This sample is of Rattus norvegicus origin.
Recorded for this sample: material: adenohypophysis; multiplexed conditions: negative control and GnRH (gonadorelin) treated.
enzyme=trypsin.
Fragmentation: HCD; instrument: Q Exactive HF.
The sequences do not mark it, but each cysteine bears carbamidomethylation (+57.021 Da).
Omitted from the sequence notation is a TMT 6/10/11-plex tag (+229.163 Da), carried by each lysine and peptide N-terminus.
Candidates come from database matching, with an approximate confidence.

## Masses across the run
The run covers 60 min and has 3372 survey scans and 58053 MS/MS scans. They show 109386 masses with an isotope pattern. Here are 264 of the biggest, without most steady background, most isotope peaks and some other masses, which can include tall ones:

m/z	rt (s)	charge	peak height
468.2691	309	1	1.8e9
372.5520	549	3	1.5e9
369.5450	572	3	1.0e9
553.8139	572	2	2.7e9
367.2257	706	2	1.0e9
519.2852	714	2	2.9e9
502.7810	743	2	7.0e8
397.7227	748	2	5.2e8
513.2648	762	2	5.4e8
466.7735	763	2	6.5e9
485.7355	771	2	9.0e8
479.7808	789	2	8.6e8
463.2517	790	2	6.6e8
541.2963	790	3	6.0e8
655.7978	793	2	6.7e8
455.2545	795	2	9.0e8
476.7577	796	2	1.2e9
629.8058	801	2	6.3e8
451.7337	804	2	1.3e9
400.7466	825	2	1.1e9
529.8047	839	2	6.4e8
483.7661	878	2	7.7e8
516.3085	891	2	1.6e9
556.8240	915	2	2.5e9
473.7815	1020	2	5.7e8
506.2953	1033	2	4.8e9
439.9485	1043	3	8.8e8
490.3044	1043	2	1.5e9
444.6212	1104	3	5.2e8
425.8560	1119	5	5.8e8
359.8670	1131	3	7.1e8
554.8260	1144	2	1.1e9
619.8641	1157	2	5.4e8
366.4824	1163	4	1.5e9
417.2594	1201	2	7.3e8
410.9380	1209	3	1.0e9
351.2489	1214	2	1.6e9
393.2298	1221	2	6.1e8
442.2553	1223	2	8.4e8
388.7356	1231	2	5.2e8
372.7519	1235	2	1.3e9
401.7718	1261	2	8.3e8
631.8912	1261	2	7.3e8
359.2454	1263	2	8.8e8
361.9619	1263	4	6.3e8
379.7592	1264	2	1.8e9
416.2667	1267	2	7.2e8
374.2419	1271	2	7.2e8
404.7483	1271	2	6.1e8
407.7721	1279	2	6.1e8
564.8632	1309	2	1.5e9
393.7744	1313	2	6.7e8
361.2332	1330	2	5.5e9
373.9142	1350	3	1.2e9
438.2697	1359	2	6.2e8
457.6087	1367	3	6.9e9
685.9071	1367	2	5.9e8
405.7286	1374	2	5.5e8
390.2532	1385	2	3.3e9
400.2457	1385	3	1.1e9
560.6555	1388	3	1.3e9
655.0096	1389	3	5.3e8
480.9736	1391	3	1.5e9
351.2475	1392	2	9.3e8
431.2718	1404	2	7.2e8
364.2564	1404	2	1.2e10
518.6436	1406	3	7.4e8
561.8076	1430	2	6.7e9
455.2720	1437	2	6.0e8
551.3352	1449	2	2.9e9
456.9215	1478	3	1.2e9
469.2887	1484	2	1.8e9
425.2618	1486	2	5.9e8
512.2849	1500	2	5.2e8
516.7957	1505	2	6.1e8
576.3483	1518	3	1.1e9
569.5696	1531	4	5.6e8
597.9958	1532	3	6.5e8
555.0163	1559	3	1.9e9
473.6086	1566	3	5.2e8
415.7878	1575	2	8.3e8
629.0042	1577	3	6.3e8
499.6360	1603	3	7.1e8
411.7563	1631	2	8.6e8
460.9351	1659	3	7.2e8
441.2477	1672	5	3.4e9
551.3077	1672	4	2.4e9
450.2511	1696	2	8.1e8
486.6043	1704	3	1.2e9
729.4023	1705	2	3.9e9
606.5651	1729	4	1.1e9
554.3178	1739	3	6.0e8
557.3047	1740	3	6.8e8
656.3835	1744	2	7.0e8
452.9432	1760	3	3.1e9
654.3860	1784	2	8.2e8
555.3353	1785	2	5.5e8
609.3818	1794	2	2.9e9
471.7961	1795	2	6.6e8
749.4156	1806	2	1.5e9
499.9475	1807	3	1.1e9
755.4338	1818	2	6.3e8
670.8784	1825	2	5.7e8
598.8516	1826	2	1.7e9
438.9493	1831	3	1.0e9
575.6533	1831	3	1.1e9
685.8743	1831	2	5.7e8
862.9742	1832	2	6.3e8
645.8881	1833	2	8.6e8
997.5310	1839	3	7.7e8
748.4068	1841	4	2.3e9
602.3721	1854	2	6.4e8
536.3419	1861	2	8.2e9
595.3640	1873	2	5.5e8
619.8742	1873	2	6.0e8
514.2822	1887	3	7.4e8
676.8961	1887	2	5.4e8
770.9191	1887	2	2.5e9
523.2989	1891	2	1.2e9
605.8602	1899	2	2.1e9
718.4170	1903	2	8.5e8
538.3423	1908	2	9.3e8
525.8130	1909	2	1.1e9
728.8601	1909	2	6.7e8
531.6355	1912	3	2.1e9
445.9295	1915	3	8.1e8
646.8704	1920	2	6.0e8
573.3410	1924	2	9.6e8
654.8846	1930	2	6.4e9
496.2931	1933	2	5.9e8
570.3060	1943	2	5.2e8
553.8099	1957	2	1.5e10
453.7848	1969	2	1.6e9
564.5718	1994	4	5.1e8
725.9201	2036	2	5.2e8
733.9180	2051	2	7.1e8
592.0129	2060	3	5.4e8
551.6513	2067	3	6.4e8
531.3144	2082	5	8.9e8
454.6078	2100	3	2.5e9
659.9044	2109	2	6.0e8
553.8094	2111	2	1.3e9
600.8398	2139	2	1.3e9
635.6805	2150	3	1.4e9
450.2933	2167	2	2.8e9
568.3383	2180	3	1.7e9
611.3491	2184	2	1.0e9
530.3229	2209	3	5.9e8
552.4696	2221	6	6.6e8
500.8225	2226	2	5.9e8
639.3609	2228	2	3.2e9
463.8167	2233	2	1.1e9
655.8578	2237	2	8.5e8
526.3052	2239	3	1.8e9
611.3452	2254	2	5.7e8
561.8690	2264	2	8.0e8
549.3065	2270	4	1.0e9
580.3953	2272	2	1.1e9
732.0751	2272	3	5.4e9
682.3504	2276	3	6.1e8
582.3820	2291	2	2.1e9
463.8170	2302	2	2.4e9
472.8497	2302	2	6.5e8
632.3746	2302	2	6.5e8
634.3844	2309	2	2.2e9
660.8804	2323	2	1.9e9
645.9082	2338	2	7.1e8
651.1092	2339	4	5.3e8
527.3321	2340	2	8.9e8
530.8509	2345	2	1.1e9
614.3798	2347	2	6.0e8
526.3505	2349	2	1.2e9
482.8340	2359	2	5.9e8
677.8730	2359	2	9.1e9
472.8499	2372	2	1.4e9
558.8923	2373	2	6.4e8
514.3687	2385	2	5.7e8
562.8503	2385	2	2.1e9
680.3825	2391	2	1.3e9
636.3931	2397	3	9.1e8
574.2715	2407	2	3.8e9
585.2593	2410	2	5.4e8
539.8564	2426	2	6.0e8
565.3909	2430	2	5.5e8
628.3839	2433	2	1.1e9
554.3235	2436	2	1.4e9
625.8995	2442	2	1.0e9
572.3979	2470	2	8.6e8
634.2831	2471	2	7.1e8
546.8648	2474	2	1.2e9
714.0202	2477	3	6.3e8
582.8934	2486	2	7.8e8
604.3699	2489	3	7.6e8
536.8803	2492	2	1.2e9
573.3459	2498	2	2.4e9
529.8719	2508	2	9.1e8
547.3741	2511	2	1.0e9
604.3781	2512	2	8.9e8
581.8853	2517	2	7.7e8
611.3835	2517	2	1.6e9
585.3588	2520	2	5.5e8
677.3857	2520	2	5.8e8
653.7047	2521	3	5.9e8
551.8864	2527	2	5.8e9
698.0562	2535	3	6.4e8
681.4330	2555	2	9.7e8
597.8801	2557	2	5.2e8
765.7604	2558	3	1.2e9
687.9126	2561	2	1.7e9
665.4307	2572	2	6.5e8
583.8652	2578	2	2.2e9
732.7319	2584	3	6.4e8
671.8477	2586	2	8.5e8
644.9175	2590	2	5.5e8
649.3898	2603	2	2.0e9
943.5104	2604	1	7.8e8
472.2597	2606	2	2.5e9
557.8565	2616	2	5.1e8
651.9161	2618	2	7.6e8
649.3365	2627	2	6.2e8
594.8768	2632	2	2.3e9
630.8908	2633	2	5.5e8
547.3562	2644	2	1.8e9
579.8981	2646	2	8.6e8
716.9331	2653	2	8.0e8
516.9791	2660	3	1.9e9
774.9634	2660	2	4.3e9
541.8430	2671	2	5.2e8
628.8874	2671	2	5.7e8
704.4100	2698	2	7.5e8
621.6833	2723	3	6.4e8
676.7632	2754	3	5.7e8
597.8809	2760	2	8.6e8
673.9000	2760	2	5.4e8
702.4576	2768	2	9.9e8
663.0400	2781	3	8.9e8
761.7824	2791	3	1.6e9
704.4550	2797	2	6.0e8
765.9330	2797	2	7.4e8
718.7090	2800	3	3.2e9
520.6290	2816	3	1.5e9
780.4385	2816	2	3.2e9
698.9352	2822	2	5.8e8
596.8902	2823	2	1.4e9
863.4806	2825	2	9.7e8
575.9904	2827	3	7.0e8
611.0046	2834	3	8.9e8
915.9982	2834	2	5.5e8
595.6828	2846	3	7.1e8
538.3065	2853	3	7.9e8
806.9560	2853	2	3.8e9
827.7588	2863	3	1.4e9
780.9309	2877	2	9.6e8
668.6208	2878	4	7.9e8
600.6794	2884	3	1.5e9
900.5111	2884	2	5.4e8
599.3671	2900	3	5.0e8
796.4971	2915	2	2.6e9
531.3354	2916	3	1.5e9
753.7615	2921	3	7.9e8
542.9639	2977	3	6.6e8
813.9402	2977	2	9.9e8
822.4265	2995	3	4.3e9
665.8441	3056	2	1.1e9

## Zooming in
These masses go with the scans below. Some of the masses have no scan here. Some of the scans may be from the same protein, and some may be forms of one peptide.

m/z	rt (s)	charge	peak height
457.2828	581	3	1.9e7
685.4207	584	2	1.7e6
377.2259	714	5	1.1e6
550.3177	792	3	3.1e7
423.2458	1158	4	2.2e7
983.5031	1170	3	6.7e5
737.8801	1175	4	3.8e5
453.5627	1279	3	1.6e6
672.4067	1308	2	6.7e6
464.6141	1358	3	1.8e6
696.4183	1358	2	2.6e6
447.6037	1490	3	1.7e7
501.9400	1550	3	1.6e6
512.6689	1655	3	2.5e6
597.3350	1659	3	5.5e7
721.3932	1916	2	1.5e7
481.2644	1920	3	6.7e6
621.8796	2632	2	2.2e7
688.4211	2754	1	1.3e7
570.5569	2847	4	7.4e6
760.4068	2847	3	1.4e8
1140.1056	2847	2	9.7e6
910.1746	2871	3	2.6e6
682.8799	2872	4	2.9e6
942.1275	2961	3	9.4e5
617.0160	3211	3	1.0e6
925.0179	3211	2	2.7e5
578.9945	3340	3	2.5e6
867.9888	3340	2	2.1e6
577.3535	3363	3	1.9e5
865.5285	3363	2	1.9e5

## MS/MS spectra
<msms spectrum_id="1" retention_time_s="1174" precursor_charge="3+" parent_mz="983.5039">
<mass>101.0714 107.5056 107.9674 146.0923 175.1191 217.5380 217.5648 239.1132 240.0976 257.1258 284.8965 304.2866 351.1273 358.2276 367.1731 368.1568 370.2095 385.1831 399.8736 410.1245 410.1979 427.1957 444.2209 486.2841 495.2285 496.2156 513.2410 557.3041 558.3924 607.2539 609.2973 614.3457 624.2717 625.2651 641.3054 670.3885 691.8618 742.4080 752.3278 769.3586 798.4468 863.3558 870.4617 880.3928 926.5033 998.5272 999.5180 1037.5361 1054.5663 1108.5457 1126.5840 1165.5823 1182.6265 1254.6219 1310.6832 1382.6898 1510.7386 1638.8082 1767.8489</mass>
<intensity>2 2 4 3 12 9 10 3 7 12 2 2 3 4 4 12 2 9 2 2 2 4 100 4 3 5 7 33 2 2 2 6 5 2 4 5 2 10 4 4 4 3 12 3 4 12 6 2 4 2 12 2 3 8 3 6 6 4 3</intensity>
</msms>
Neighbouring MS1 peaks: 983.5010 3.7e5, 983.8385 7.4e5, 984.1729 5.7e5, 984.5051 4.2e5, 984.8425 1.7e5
Candidate peptides: {"QQQQQQQQQQQQQQQQILPGDR": "99%"}
Peaks accounted for: 175.12 = y(1); 444.22 = y(4); 557.30 = y(5); 670.39 = y(6); 798.45 = y(7); 926.50 = y(8); 1054.57 = y(9); 1182.63 = y(10); 1310.68 = y(11); 358.23 = b(1); 486.28 = b(2); 614.35 = b(3); 742.41 = b(4); 870.46 = b(5); 998.53 = b(6); 1126.58 = b(7); 1254.62 = b(8); 1382.69 = b(9); 1510.74 = b(10); 1638.81 = b(11); 427.20 = y(4)-NH3; 1037.54 = y(9)-NH3; 1165.58 = y(10)-NH3; 257.13 = int. QQ; 370.21 = int. QQI; 385.18 = int. QQQ; 513.24 = int. QQQQ; 101.07 = immonium Q

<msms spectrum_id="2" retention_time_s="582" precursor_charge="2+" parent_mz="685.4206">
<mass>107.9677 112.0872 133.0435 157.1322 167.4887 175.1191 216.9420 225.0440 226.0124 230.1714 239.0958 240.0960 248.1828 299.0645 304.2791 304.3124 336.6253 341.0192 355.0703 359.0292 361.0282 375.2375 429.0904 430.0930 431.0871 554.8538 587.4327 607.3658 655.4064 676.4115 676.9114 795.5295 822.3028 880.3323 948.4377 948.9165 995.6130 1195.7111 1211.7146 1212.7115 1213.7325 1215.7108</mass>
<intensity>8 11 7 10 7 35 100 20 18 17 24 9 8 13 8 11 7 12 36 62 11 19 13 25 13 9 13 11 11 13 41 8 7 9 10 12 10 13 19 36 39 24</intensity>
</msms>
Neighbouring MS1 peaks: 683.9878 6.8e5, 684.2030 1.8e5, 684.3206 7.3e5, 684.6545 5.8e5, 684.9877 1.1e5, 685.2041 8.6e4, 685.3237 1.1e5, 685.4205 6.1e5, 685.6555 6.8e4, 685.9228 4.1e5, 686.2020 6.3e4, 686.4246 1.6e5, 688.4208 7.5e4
Candidate peptides: {"KAHAELSR": "95%"}
Peaks accounted for: 175.12 = y(1); 375.24 = y(3); 587.43 = b(1); 795.53 = b(3); 995.61 = b(5); 554.85 = b(6)^2; 1195.71 = b(7); 676.41 = parent-H2O^2; 676.91 = parent-NH3^2; 112.09 = immonium R-NH3; 230.17 = cleaved tag

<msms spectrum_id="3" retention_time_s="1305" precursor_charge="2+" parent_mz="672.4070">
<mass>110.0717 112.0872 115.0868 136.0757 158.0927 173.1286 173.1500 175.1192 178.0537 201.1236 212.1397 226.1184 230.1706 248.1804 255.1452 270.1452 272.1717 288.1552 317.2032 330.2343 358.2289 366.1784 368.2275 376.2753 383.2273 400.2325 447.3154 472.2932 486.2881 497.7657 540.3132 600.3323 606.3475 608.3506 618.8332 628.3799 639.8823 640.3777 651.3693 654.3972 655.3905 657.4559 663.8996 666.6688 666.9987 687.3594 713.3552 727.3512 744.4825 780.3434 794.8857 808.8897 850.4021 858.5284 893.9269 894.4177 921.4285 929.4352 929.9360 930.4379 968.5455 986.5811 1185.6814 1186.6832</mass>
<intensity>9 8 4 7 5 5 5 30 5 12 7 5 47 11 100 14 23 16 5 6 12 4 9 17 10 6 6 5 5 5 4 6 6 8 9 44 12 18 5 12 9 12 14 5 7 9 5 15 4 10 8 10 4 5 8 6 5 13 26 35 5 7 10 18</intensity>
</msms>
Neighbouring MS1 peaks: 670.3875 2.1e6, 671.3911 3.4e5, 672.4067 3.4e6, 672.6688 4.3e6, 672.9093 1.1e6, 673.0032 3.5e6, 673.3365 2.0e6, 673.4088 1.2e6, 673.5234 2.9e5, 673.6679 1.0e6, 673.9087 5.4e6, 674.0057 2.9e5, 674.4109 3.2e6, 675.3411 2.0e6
Candidate peptides: {"QQNSPLAK": "90%"}
Peaks accounted for: 376.28 = y(1); 447.32 = y(2); 657.46 = y(4); 744.48 = y(5); 858.53 = y(6); 986.58 = y(7); 358.23 = b(1); 486.29 = b(2); 600.33 = b(3); 687.36 = b(4); 968.55 = b(7); 330.23 = a(1); 663.90 = parent-NH3^2; 230.17 = cleaved tag

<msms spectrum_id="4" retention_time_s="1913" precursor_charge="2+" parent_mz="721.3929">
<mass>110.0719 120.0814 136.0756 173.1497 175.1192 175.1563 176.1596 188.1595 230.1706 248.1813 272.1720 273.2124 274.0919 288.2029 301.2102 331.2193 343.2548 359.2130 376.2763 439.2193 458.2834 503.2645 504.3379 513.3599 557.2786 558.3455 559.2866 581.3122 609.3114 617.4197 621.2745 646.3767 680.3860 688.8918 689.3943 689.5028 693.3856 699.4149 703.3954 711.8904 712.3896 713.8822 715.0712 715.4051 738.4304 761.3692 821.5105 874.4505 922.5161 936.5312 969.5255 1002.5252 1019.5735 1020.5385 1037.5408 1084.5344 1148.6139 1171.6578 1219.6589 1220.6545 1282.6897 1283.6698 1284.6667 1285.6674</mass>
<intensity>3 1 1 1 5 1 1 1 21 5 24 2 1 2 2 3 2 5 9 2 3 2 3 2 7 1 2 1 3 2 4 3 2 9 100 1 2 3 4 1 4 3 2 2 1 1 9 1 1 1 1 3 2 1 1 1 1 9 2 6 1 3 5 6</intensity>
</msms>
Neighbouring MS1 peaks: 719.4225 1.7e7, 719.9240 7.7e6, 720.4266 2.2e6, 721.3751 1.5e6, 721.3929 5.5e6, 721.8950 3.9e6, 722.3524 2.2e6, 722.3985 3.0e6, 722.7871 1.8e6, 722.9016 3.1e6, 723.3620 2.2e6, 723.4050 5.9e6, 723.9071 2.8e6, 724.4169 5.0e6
Candidate peptides: {"EM[Oxidation]DGFLQK": "90%"}
Peaks accounted for: 376.28 = y(1); 504.34 = y(2); 617.42 = y(3); 821.51 = y(5); 936.53 = y(6); 359.21 = b(1); 621.27 = b(3); 1019.57 = y(7)-CH4SO; 557.28 = b(3)-CH4SO; 761.37 = b(5)-CH4SO; 874.45 = b(6)-CH4SO; 331.22 = a(1); 689.39 = parent-CH4SO^2; 712.39 = parent-H2O^2; 120.08 = immonium F; 230.17 = cleaved tag

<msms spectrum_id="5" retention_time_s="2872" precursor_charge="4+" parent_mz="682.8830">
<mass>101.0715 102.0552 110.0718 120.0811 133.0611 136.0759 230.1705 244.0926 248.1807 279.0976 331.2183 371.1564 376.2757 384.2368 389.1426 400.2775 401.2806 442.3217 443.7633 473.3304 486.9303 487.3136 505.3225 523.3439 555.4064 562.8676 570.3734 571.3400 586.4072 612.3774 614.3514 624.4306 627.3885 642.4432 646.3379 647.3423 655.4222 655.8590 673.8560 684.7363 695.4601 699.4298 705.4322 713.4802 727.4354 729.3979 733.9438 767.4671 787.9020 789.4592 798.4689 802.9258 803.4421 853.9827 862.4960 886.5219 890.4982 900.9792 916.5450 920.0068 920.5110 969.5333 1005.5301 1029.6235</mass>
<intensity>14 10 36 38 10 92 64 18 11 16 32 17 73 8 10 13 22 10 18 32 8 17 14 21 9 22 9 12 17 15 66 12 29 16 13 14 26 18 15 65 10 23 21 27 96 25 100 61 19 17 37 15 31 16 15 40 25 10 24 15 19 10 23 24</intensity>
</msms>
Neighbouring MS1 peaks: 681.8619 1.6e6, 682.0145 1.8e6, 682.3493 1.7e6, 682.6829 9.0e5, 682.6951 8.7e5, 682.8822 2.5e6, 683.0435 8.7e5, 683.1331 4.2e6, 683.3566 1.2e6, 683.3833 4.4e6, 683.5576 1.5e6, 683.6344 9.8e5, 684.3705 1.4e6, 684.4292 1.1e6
Candidate peptides: {"TPWLYDQEGGVEKPFFK": "99%"}
Peaks accounted for: 376.28 = y(1); 523.34 = y(2); 767.47 = y(4); 384.24 = y(4)^2; 562.87 = y(5)^2; 627.39 = y(6)^2; 705.43 = y(8)^2; 733.94 = y(9)^2; 798.47 = y(10)^2; 862.50 = y(11)^2; 920.01 = y(12)^2; 331.22 = b(1); 614.35 = b(3); 727.44 = b(4); 890.50 = b(5); 1005.53 = b(6); 789.46 = y(10)-H2O^2; 853.98 = y(11)-NH3^2; 400.28 = a(2); 244.09 = int. DQ; 279.10 = int. YD; 101.07 = immonium Q; 102.06 = immonium E; 120.08 = immonium F; 136.08 = immonium Y; 230.17 = cleaved tag; 920.51 = y(12)^2 13C

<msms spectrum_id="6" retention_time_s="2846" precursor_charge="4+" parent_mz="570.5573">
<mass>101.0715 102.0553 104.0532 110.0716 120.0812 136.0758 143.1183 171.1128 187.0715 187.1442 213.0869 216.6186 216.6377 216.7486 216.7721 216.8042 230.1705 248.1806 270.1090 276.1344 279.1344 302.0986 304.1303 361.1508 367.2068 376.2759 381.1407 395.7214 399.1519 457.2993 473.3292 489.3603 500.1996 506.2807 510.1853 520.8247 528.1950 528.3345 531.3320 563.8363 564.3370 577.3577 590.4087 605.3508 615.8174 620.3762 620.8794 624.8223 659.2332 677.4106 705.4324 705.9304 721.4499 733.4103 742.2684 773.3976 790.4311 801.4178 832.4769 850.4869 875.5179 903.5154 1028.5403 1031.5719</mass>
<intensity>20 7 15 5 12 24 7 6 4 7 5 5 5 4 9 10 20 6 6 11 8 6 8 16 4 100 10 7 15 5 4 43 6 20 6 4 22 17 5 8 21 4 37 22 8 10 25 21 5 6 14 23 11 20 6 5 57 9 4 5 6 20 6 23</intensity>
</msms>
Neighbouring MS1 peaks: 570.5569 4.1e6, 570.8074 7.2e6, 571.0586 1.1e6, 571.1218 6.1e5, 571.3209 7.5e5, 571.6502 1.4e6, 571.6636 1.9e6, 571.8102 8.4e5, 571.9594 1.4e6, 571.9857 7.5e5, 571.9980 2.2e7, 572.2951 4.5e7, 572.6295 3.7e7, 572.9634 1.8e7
Candidate peptides: {"FEVQGLQPN[Deamidated]GEEMTLK": "90%"}
Peaks accounted for: 376.28 = y(1); 489.36 = y(2); 590.41 = y(3); 721.45 = y(4); 850.49 = y(5); 624.82 = y(9)^2; 506.28 = b(2); 605.35 = b(3); 733.41 = b(4); 790.43 = b(5); 903.52 = b(6); 1031.57 = b(7); 832.48 = y(5)-H2O; 615.82 = y(9)-H2O^2; 773.40 = b(5)-NH3; 577.36 = a(3); 875.52 = a(6); 143.12 = int. GL-CO; 171.11 = int. GL; 187.07 = int. GE; 213.09 = int. PN[Deamidated]; 270.11 = int. PN[Deamidated]G; 302.10 = int. N[Deamidated]GE; 399.15 = int. PN[Deamidated]GE; 528.20 = int. PN[Deamidated]GEE; 659.23 = int. PN[Deamidated]GEEM; 101.07 = immonium Q; 102.06 = immonium E; 104.05 = immonium M; 120.08 = immonium F; 230.17 = cleaved tag

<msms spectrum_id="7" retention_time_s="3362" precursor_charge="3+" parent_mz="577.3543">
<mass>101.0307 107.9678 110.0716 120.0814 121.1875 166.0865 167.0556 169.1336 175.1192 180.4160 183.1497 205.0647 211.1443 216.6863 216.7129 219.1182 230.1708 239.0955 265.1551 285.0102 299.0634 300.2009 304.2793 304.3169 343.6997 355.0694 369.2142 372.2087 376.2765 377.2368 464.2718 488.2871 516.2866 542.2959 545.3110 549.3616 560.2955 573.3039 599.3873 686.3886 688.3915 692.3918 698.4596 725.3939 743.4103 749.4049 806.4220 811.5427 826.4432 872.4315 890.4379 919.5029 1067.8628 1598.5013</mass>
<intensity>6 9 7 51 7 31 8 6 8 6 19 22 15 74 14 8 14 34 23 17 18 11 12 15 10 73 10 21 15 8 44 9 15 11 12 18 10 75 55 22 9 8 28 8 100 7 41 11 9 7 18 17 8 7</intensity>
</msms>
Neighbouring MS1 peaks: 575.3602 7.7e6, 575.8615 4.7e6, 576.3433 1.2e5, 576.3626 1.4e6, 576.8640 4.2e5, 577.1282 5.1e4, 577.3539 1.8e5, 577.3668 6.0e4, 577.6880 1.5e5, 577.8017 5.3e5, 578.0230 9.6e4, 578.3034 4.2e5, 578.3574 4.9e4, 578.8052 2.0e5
Candidate peptides: {"ISDFNLIVPILTR": "99%"}
Peaks accounted for: 175.12 = y(1); 599.39 = y(5); 300.20 = y(5)^2; 698.46 = y(6); 811.54 = y(7); 545.31 = b(3); 692.39 = b(4); 806.42 = b(5); 919.50 = b(6); 488.29 = int. FNLI; 120.08 = immonium F; 230.17 = cleaved tag

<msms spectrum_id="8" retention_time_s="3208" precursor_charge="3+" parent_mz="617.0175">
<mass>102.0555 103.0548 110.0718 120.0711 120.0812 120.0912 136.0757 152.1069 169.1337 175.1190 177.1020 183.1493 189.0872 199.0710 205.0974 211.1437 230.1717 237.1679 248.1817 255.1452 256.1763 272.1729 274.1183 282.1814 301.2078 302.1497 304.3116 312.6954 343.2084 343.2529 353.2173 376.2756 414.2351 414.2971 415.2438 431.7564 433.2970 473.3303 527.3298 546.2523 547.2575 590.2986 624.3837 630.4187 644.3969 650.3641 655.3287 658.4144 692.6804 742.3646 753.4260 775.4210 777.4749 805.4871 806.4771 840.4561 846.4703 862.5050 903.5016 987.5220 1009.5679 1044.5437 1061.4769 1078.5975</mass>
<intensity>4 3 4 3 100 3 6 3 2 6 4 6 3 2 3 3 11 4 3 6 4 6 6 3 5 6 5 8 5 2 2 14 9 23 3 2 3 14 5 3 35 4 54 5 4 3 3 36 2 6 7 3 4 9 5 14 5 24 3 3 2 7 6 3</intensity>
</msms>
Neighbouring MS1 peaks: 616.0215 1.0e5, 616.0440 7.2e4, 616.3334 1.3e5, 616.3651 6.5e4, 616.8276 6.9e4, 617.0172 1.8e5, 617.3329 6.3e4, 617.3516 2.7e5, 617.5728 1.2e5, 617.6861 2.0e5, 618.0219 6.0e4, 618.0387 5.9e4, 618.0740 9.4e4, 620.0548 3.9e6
Candidate peptides: {"ALPFFGFSEPLAAPR": "90%"}
Peaks accounted for: 175.12 = y(1); 272.17 = y(2); 343.21 = y(3); 527.33 = y(5); 624.38 = y(6); 312.70 = y(6)^2; 753.43 = y(7); 840.46 = y(8); 987.52 = y(9); 1044.54 = y(10); 301.21 = b(1); 414.30 = b(2); 658.41 = b(4); 805.49 = b(5); 862.51 = b(6); 1009.57 = b(7); 255.15 = y(2)-NH3; 1078.60 = b(8)-H2O; 630.42 = a(4); 177.10 = int. FG-CO; 183.15 = int. LP-CO; 205.10 = int. FG; 211.14 = int. LP; 282.18 = int. PLA; 353.22 = int. PLAA; 102.06 = immonium E; 120.08 = immonium F; 230.17 = cleaved tag

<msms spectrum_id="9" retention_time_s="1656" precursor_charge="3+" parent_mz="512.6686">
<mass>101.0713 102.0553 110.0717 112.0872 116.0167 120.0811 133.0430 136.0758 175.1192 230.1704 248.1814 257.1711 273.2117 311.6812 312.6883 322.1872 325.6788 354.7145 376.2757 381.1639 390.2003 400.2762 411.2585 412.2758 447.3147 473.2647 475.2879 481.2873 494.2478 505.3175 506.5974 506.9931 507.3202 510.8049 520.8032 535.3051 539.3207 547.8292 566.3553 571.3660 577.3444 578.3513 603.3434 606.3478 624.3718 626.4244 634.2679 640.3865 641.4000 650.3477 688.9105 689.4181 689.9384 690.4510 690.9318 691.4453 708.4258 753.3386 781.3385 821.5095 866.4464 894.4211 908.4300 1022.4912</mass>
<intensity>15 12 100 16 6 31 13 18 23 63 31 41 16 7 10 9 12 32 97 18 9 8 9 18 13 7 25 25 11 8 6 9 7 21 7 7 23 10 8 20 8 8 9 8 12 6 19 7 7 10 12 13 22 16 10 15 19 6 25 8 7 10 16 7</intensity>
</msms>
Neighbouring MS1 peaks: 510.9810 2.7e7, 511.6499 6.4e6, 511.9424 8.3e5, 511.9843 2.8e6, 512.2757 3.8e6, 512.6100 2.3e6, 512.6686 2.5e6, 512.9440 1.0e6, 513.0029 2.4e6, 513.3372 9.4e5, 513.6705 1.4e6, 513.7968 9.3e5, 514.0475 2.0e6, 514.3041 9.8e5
Candidate peptides: {"KIQNFAK": "95%"}
Peaks accounted for: 376.28 = y(1); 447.31 = y(2); 708.43 = y(4); 354.71 = y(4)^2; 475.29 = y(6)^2; 506.99 = parent-NH3^3; 101.07 = immonium Q; 120.08 = immonium F; 230.17 = cleaved tag

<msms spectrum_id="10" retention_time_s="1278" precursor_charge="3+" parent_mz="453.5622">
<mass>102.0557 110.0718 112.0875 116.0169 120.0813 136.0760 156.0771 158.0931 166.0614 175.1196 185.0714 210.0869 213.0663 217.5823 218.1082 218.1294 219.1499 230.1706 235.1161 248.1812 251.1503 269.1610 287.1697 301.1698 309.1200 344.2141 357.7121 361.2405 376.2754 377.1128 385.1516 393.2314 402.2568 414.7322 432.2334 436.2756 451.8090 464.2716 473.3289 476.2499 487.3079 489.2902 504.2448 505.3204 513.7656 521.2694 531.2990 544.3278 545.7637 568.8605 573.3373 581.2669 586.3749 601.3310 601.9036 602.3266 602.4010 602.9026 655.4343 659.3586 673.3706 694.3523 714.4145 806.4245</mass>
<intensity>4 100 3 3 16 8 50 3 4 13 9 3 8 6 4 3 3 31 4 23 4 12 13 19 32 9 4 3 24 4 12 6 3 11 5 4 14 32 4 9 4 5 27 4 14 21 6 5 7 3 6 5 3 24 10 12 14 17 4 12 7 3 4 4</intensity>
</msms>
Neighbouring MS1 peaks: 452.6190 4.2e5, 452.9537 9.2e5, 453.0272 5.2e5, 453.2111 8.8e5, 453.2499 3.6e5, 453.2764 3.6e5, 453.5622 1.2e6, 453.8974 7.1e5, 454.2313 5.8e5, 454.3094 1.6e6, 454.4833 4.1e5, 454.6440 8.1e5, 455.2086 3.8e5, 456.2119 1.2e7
Candidate peptides: {"YAHLNM[Oxidation]DLH": "99%"}
Peaks accounted for: 156.08 = y(1); 269.16 = y(2); 393.23 = b(1); 464.27 = b(2); 601.33 = b(3); 301.17 = b(3)^2; 714.41 = b(4); 357.71 = b(4)^2; 414.73 = b(5)^2; 545.76 = b(7)^2; 251.15 = y(2)-H2O; 581.27 = y(5)-CH4SO; 694.35 = y(6)-CH4SO; 436.28 = a(2); 573.34 = a(3); 432.23 = parent-CH4SO^3; 377.11 = int. NM[Oxidation]D; 110.07 = immonium H; 136.08 = immonium Y; 230.17 = cleaved tag

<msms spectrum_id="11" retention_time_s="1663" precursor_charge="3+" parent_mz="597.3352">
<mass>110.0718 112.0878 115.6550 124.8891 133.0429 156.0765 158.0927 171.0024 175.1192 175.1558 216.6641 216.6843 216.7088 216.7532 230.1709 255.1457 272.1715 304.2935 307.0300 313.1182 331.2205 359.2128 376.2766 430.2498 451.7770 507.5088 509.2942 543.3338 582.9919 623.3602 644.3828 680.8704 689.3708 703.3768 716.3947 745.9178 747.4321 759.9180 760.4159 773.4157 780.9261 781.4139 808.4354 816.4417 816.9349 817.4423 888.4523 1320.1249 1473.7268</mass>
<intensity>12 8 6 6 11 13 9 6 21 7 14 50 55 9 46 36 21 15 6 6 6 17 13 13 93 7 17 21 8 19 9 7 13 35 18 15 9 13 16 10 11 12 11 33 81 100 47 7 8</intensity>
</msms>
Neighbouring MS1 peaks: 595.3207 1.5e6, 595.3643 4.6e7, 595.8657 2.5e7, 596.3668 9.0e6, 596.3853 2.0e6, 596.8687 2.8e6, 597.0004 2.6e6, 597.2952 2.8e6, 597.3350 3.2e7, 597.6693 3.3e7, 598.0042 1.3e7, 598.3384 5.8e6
Candidate peptides: {"EALTEDKCLPR": "99%"}
Peaks accounted for: 175.12 = y(1); 272.17 = y(2); 451.78 = y(5)^2; 509.29 = y(6)^2; 680.87 = y(9)^2; 716.39 = y(10)^2; 359.21 = b(1); 430.25 = b(2); 543.33 = b(3); 644.38 = b(4); 773.42 = b(5); 888.45 = b(6); 623.36 = b(7)^2; 703.38 = b(8)^2; 759.92 = b(9)^2; 808.44 = b(10)^2; 158.09 = y(1)-NH3; 255.15 = y(2)-NH3; 331.22 = a(1); 112.09 = immonium R-NH3; 133.04 = immonium C(cam); 230.17 = cleaved tag; 760.42 = b(9)^2 13C

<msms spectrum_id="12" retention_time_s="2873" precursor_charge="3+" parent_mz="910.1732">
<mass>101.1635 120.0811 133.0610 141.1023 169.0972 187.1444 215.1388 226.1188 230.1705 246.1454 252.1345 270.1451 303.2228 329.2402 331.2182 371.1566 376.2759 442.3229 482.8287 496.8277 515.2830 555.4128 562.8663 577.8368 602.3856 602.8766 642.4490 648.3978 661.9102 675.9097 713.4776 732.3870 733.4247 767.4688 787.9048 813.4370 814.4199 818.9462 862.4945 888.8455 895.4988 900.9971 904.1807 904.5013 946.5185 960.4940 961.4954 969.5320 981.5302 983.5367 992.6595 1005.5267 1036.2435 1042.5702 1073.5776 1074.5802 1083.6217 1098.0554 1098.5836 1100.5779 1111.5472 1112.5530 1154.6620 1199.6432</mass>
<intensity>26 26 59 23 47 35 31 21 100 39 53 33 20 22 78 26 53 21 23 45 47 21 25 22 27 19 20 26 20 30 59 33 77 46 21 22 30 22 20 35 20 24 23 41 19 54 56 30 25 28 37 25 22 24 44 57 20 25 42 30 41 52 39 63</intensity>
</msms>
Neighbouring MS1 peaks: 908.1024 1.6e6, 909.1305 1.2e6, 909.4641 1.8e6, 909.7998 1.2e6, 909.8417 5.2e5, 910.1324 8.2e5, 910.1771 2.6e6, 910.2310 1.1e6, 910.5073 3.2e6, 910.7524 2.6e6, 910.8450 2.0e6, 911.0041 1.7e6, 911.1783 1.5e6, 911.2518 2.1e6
The same neutral mass as scan 5, at another charge and at about the same time. Shared peaks include scan 5's b(1), b(6), y(1), y(4), y(5)^2 and y(11)^2.
Candidate peptides: {"TPWLYDQEGGVEKPFFK": "90%"}
Peaks accounted for: 376.28 = y(1); 767.47 = y(4); 562.87 = y(5)^2; 862.49 = y(11)^2; 1199.64 = y(16)^2; 331.22 = b(1); 1005.53 = b(6); 981.53 = b(13)^2; 303.22 = a(1); 904.50 = parent-NH3^3; 120.08 = immonium F; 230.17 = cleaved tag

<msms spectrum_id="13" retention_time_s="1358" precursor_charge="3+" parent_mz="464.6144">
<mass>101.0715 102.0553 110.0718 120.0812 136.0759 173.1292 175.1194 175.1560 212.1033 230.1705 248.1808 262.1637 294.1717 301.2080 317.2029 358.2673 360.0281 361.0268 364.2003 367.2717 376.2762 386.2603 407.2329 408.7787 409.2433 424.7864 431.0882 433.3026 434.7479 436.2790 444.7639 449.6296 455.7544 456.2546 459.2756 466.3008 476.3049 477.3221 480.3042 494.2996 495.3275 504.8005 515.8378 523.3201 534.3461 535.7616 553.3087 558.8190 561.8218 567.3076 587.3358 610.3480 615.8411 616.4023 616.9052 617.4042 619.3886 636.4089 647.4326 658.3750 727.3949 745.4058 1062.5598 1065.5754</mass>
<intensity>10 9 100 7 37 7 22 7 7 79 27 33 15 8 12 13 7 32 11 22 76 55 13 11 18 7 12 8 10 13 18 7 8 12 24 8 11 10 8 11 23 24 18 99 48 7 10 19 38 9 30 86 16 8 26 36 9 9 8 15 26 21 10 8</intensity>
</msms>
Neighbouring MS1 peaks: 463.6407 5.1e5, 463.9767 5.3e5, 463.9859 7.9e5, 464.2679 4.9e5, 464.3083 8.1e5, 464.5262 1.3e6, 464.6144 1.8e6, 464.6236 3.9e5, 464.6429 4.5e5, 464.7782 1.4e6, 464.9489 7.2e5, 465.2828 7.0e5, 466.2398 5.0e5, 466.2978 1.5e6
Candidate peptides: {"ASAQASLASK": "99%"}
Peaks accounted for: 376.28 = y(1); 534.35 = y(3); 647.43 = y(4); 301.21 = b(1); 459.28 = b(3); 587.34 = b(4); 658.38 = b(5); 745.41 = b(6); 358.27 = y(1)-H2O; 727.39 = b(6)-H2O; 101.07 = immonium Q; 230.17 = cleaved tag

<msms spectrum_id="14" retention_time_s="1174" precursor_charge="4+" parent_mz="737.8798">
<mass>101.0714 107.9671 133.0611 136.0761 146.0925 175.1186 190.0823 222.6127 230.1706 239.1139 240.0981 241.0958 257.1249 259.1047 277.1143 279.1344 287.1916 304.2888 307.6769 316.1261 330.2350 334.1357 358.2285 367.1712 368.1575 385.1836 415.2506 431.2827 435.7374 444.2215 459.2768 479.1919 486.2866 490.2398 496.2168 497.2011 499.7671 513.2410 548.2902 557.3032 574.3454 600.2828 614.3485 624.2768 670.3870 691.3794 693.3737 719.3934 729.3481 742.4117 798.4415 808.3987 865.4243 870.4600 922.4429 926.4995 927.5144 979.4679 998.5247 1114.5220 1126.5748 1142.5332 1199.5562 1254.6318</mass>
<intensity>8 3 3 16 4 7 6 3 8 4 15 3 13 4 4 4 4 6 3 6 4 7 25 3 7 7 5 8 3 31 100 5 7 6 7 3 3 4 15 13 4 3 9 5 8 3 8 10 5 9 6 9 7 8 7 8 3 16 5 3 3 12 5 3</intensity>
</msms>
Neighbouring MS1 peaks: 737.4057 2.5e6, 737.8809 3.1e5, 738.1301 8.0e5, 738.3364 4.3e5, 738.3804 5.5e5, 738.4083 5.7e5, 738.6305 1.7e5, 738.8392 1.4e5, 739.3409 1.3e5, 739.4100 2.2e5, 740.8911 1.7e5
Same neutral mass as scan 1, at another charge and at about the same time. The peaks in common include that scan's b(7), b(8), y(1), y(4), y(5), y(6), y(7) and y(8).
Candidate peptides: {"QQQQQQQQQQQQQQQQILPGDR": "99%"}
Peaks accounted for: 175.12 = y(1); 444.22 = y(4); 222.61 = y(4)^2; 557.30 = y(5); 670.39 = y(6); 798.44 = y(7); 926.50 = y(8); 358.23 = b(1); 486.29 = b(2); 614.35 = b(3); 742.41 = b(4); 870.46 = b(5); 998.52 = b(6); 1126.57 = b(7); 1254.63 = b(8); 330.24 = a(1); 385.18 = int. QQQ; 513.24 = int. QQQQ; 101.07 = immonium Q; 230.17 = cleaved tag

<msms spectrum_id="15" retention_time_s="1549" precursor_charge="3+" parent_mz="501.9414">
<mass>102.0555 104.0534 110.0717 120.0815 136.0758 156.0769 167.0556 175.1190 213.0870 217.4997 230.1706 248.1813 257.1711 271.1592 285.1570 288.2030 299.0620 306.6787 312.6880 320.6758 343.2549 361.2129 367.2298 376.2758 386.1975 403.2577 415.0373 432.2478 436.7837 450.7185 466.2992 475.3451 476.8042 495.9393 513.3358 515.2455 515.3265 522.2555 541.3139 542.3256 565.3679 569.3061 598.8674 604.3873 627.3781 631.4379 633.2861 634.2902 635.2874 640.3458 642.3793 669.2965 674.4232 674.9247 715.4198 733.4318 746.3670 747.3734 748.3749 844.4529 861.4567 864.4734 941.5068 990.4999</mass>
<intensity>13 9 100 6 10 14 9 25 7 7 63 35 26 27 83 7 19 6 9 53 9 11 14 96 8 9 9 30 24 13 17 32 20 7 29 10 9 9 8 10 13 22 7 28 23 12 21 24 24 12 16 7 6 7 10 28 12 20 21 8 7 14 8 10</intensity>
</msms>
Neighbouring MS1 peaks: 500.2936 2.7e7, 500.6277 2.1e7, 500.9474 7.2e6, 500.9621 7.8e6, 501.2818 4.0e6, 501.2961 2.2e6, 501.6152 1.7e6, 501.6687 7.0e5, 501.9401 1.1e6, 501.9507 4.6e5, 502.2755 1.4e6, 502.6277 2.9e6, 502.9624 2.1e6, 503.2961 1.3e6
Candidate peptides: {"MAHAMEEVK": "99%"}
Peaks accounted for: 376.28 = y(1); 475.35 = y(2); 604.39 = y(3); 733.43 = y(4); 864.47 = y(5); 361.21 = b(1); 432.25 = b(2); 569.31 = b(3); 285.16 = b(3)^2; 640.35 = b(4); 320.68 = b(4)^2; 386.20 = b(5)^2; 450.72 = b(6)^2; 515.25 = b(7)^2; 715.42 = y(4)-H2O; 541.31 = a(3); 495.94 = parent-H2O^3; 102.06 = immonium E; 104.05 = immonium M; 110.07 = immonium H; 230.17 = cleaved tag

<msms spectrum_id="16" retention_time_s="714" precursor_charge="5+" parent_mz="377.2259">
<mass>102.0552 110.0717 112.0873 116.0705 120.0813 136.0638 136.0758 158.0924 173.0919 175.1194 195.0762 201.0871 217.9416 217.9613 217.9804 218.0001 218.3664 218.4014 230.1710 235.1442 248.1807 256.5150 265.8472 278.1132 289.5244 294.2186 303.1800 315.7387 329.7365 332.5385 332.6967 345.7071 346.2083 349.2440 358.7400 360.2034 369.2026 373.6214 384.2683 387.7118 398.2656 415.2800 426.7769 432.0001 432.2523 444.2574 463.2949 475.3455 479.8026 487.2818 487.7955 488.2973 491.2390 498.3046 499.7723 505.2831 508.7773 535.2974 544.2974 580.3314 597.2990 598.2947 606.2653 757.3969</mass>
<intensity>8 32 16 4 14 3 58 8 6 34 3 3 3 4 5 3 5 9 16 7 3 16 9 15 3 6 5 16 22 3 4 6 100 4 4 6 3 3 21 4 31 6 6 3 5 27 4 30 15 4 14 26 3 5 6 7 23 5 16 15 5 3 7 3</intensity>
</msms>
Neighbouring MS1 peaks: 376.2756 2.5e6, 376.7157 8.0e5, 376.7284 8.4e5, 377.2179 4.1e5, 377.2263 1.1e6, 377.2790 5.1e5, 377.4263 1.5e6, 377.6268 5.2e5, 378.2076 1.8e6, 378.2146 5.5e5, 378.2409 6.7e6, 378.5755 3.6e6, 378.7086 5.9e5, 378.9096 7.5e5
Candidate peptides: {"KAHAELSREVQR": "99%"}
Peaks accounted for: 175.12 = y(1); 303.18 = y(2); 387.71 = y(6)^2; 444.26 = y(7)^2; 508.78 = y(8)^2; 544.30 = y(9)^2; 294.22 = b(1)^2; 329.74 = b(2)^2; 398.27 = b(3)^2; 265.85 = b(3)^3; 289.52 = b(4)^3; 498.30 = b(5)^2; 332.54 = b(5)^3; 158.09 = y(1)-NH3; 757.40 = y(6)-NH3; 499.77 = y(8)-H2O^2; 535.30 = y(9)-H2O^2; 373.62 = parent-H2O^5; 102.06 = immonium E; 110.07 = immonium H; 112.09 = immonium R-NH3; 230.17 = cleaved tag

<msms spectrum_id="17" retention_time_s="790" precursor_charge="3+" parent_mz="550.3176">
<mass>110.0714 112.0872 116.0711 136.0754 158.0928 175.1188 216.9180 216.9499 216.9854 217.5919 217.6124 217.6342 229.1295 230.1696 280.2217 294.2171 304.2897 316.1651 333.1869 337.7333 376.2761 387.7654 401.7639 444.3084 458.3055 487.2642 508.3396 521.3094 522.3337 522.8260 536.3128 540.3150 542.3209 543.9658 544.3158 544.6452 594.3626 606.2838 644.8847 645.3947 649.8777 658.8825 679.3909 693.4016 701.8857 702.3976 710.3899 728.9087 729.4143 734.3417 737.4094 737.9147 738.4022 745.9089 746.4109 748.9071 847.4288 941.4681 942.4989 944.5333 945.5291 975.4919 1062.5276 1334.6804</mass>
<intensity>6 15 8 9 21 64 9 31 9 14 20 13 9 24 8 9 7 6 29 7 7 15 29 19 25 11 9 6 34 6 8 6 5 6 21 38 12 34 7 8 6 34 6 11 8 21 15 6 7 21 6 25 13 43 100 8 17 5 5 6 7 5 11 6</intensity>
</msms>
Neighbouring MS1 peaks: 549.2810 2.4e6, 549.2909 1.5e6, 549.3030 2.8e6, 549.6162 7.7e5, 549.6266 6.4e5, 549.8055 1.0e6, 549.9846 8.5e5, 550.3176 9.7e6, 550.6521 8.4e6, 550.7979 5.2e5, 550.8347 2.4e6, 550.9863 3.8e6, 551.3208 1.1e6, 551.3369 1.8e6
Candidate peptides: {"KSQLQGSESAR": "99%"}
Peaks accounted for: 175.12 = y(1); 333.19 = y(3); 606.28 = y(6); 734.34 = y(7); 847.43 = y(8); 975.49 = y(9); 294.22 = b(1)^2; 337.73 = b(2)^2; 401.76 = b(3)^2; 458.31 = b(4)^2; 522.33 = b(5)^2; 594.36 = b(7)^2; 658.88 = b(8)^2; 702.40 = b(9)^2; 737.91 = b(10)^2; 158.09 = y(1)-NH3; 229.13 = y(2)-NH3; 316.17 = y(3)-NH3; 649.88 = b(8)-H2O^2; 728.91 = b(10)-H2O^2; 544.32 = parent-H2O^3; 544.65 = parent-NH3^3; 112.09 = immonium R-NH3; 230.17 = cleaved tag; 729.41 = b(10)-H2O^2 13C

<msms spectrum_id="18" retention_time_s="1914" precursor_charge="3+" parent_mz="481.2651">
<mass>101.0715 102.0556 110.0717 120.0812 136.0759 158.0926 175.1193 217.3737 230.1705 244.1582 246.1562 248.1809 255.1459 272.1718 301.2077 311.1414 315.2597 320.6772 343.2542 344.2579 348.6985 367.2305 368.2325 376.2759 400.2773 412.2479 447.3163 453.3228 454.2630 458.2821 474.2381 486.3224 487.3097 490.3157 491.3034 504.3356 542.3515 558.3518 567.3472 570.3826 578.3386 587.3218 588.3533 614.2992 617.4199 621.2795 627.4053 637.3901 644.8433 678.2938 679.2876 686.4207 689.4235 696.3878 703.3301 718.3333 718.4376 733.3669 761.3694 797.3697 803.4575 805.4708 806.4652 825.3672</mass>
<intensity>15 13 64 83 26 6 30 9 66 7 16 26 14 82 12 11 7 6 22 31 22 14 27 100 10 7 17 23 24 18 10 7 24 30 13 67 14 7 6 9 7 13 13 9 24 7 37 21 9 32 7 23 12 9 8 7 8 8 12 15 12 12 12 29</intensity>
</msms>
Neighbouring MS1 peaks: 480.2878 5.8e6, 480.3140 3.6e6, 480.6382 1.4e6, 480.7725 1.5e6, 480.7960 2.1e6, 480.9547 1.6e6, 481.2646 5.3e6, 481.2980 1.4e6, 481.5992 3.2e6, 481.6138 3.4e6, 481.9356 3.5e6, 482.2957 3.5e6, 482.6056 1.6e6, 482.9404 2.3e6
Same neutral mass as scan 4, at another charge and at about the same time. Shared peaks include scan 4's b(3), y(1), y(2) and y(3).
Candidate peptides: {"EM[Oxidation]DGFLQK": "99%"}
Peaks accounted for: 376.28 = y(1); 504.34 = y(2); 617.42 = y(3); 621.28 = b(3); 678.29 = b(4); 825.37 = b(5); 486.32 = y(2)-H2O; 487.31 = y(2)-NH3; 244.16 = y(2)-NH3^2; 614.30 = b(4)-CH4SO; 761.37 = b(5)-CH4SO; 797.37 = a(5); 101.07 = immonium Q; 102.06 = immonium E; 120.08 = immonium F; 230.17 = cleaved tag

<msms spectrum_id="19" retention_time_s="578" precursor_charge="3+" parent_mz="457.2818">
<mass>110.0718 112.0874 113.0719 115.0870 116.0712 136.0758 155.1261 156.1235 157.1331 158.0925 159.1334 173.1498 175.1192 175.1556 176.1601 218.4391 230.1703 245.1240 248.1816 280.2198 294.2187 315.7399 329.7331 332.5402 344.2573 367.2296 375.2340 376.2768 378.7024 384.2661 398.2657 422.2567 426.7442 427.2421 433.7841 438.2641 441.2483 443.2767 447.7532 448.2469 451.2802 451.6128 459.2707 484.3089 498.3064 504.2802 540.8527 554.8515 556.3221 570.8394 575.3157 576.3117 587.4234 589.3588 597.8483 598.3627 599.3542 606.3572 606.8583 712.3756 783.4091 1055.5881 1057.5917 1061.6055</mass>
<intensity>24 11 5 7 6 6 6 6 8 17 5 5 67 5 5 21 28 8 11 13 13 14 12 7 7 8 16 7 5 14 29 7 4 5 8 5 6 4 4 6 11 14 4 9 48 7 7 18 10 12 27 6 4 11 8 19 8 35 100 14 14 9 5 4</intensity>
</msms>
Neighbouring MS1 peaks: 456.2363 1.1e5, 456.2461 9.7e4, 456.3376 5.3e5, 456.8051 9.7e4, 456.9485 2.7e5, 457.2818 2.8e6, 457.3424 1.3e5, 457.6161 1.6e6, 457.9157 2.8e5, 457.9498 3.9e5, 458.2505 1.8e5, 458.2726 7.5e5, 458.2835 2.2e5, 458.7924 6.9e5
The same neutral mass as scan 2, at another charge and at about the same time. Shared peaks include scan 2's b(1), b(6)^2, y(1) and y(3).
Candidate peptides: {"KAHAELSR": "99%"}
Peaks accounted for: 175.12 = y(1); 375.23 = y(3); 504.28 = y(4); 575.32 = y(5); 712.38 = y(6); 783.41 = y(7); 587.42 = b(1); 294.22 = b(1)^2; 329.73 = b(2)^2; 398.27 = b(3)^2; 433.78 = b(4)^2; 498.31 = b(5)^2; 554.85 = b(6)^2; 598.36 = b(7)^2; 158.09 = y(1)-NH3; 245.12 = y(2)-NH3; 589.36 = b(7)-H2O^2; 451.28 = parent-H2O^3; 451.61 = parent-NH3^3; 110.07 = immonium H; 112.09 = immonium R-NH3; 230.17 = cleaved tag

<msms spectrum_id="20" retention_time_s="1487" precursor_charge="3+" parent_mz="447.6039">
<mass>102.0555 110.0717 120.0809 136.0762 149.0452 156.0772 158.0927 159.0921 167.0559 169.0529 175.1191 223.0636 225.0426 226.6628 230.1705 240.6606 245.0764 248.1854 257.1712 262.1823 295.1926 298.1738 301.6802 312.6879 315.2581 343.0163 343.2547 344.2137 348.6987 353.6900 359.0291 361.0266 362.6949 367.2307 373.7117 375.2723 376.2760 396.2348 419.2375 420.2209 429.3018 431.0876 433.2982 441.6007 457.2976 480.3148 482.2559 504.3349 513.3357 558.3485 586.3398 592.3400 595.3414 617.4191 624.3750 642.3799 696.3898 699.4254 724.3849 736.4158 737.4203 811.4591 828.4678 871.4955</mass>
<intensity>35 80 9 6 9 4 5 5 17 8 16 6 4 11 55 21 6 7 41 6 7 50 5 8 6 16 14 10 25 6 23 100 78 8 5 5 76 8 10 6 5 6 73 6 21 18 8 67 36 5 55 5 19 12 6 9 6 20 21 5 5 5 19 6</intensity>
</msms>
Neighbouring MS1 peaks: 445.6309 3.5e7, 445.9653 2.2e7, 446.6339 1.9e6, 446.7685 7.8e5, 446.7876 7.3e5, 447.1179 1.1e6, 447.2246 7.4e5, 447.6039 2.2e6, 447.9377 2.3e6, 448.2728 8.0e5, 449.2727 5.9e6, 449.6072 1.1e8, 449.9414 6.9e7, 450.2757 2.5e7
Candidate peptides: {"NLELEHK": "99%"}
Peaks accounted for: 376.28 = y(1); 513.34 = y(2); 257.17 = y(2)^2; 642.38 = y(3); 344.21 = b(1); 457.30 = b(2); 586.34 = b(3); 699.43 = b(4); 828.47 = b(5); 312.69 = y(3)-H2O^2; 429.30 = a(2); 558.35 = a(3); 441.60 = parent-H2O^3; 102.06 = immonium E; 110.07 = immonium H; 230.17 = cleaved tag

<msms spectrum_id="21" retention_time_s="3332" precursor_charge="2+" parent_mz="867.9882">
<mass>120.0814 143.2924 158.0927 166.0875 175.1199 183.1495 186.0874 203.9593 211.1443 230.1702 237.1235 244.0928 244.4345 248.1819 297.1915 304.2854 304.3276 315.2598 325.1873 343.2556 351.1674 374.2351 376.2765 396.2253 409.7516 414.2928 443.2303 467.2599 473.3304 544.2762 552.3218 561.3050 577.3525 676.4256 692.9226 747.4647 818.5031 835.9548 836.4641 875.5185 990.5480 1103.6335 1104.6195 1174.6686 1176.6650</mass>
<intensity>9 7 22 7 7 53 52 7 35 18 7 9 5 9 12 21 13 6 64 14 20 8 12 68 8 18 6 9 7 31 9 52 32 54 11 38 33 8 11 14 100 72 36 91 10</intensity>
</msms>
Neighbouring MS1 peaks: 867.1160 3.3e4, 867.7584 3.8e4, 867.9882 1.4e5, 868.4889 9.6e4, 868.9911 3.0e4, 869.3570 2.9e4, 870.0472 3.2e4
Candidate peptides: {"LAYVAAGDLAPINAF": "99%"}
Peaks accounted for: 166.09 = y(1); 237.12 = y(2); 351.17 = y(3); 561.31 = y(5); 343.26 = b(1); 414.29 = b(2); 577.35 = b(3); 676.43 = b(4); 747.46 = b(5); 818.50 = b(6); 875.52 = b(7); 990.55 = b(8); 1103.63 = b(9); 1174.67 = b(10); 544.28 = y(5)-NH3; 315.26 = a(1); 158.09 = int. NA-CO; 183.15 = int. PI-CO; 186.09 = int. NA; 211.14 = int. PI; 244.09 = int. AGD; 325.19 = int. PIN; 396.23 = int. APIN; 120.08 = immonium F; 230.17 = cleaved tag

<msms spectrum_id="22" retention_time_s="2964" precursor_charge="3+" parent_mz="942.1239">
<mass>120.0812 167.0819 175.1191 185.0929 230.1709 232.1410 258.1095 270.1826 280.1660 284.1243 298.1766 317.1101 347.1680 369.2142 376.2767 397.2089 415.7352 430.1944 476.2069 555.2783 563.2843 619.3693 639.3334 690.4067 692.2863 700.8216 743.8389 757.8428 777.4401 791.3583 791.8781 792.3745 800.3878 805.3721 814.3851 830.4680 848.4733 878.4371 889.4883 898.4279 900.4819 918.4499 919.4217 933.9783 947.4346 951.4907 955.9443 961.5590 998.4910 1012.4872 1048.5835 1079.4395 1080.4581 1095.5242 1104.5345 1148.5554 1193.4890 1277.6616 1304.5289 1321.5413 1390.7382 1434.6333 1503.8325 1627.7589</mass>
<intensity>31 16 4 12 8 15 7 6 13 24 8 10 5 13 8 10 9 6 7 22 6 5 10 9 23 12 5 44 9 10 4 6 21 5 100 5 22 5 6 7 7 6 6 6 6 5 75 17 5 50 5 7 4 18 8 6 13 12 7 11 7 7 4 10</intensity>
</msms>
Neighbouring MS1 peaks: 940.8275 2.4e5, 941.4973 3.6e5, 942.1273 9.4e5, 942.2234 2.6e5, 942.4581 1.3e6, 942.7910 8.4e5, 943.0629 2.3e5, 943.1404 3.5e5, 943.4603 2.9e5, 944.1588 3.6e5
Candidate peptides: {"ELFASALSNDLLQNCQVSEEDGR": "99%"}
Peaks accounted for: 175.12 = y(1); 232.14 = y(2); 347.17 = y(3); 476.21 = y(4); 692.29 = y(6); 791.36 = y(7); 919.42 = y(8); 1079.44 = y(9); 1193.49 = y(10); 1321.54 = y(11); 1434.63 = y(12); 619.37 = b(3); 690.41 = b(4); 777.44 = b(5); 848.47 = b(6); 961.56 = b(7); 1048.58 = b(8); 1277.66 = b(10); 1390.74 = b(11); 1503.83 = b(12); 1304.53 = y(11)-NH3; 830.47 = b(6)-H2O; 317.11 = int. SND; 430.19 = int. LSND; 120.08 = immonium F; 230.17 = cleaved tag

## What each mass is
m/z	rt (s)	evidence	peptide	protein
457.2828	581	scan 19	KAHAELSR	Baiap3
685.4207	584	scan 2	KAHAELSR	Baiap3
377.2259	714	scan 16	KAHAELSREVQR	Baiap3
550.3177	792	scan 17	KSQLQGSESAR	Hdgfl2
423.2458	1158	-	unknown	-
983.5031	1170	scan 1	QQQQQQQQQQQQQQQQILPGDR	Mink1
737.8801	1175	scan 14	QQQQQQQQQQQQQQQQILPGDR	Mink1
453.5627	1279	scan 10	YAHLNM[Oxidation]DLH	Khdrbs1
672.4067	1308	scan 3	QQNSPLAK	Mink1
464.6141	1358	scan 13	ASAQASLASK	Pcm1
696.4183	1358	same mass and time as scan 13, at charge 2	ASAQASLASK	Pcm1
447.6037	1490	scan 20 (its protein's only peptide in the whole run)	NLELEHK	Ccdc88c (rests on one peptide)
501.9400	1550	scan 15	MAHAMEEVK	Khdrbs1
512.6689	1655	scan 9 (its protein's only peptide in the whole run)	KIQNFAK	Ddx41 (rests on one peptide)
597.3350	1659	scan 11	EALTEDKCLPR	Uba1
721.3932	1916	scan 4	EM[Oxidation]DGFLQK	Pmm2
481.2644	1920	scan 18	EM[Oxidation]DGFLQK	Pmm2
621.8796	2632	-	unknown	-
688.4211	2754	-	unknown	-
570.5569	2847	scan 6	FEVQGLQPN[Deamidated]GEEMTLK	Uba1
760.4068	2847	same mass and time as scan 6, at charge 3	FEVQGLQPN[Deamidated]GEEMTLK	Uba1
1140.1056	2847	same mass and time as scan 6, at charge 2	FEVQGLQPN[Deamidated]GEEMTLK	Uba1
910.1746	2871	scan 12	TPWLYDQEGGVEKPFFK	Pcm1
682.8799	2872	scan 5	TPWLYDQEGGVEKPFFK	Pcm1
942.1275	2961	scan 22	ELFASALSNDLLQNCQVSEEDGR	Pcm1
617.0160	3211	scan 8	ALPFFGFSEPLAAPR	Uba1
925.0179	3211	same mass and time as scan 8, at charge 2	ALPFFGFSEPLAAPR	Uba1
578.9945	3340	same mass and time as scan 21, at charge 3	LAYVAAGDLAPINAF	Uba1
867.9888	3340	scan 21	LAYVAAGDLAPINAF	Uba1
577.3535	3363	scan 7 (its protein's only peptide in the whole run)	ISDFNLIVPILTR	Dnajc28 (rests on one peptide)
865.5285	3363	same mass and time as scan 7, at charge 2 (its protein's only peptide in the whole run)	ISDFNLIVPILTR	Dnajc28 (rests on one peptide)

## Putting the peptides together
- Scans 1, 3 and 14: 2 peptides of non-specific serine/threonine protein kinase (Mink1, A0A0G2JV77). These scans cover residues 521-542 and 573-580 of its 1376 residues.
- Scans 2, 16 and 19: 2 peptides of BAI1-associated protein 3 (Baiap3, A0ABK0LCH6). These scans cover residues 1346-1357 of its 1405 residues.
- Scans 5, 12, 13 and 22: 3 peptides of Pericentriolar material 1 (Pcm1, A0A8I5ZUW5). These scans cover residues 173-195, 1308-1324 and 1381-1390 of its 2128 residues.
- Scans 6, 8, 11 and 21: 4 peptides of Ubiquitin-like modifier-activating enzyme 1 (Uba1, Q5U300). These scans cover residues 386-400, 437-447, 930-944 and 958-973 of its 1058 residues.
- Scans 10 and 15: 2 peptides of KH domain-containing, RNA-binding, signal transduction-associated protein 1 (Khdrbs1, Q91V33). These scans cover residues 220-228 and 244-252 of its 443 residues.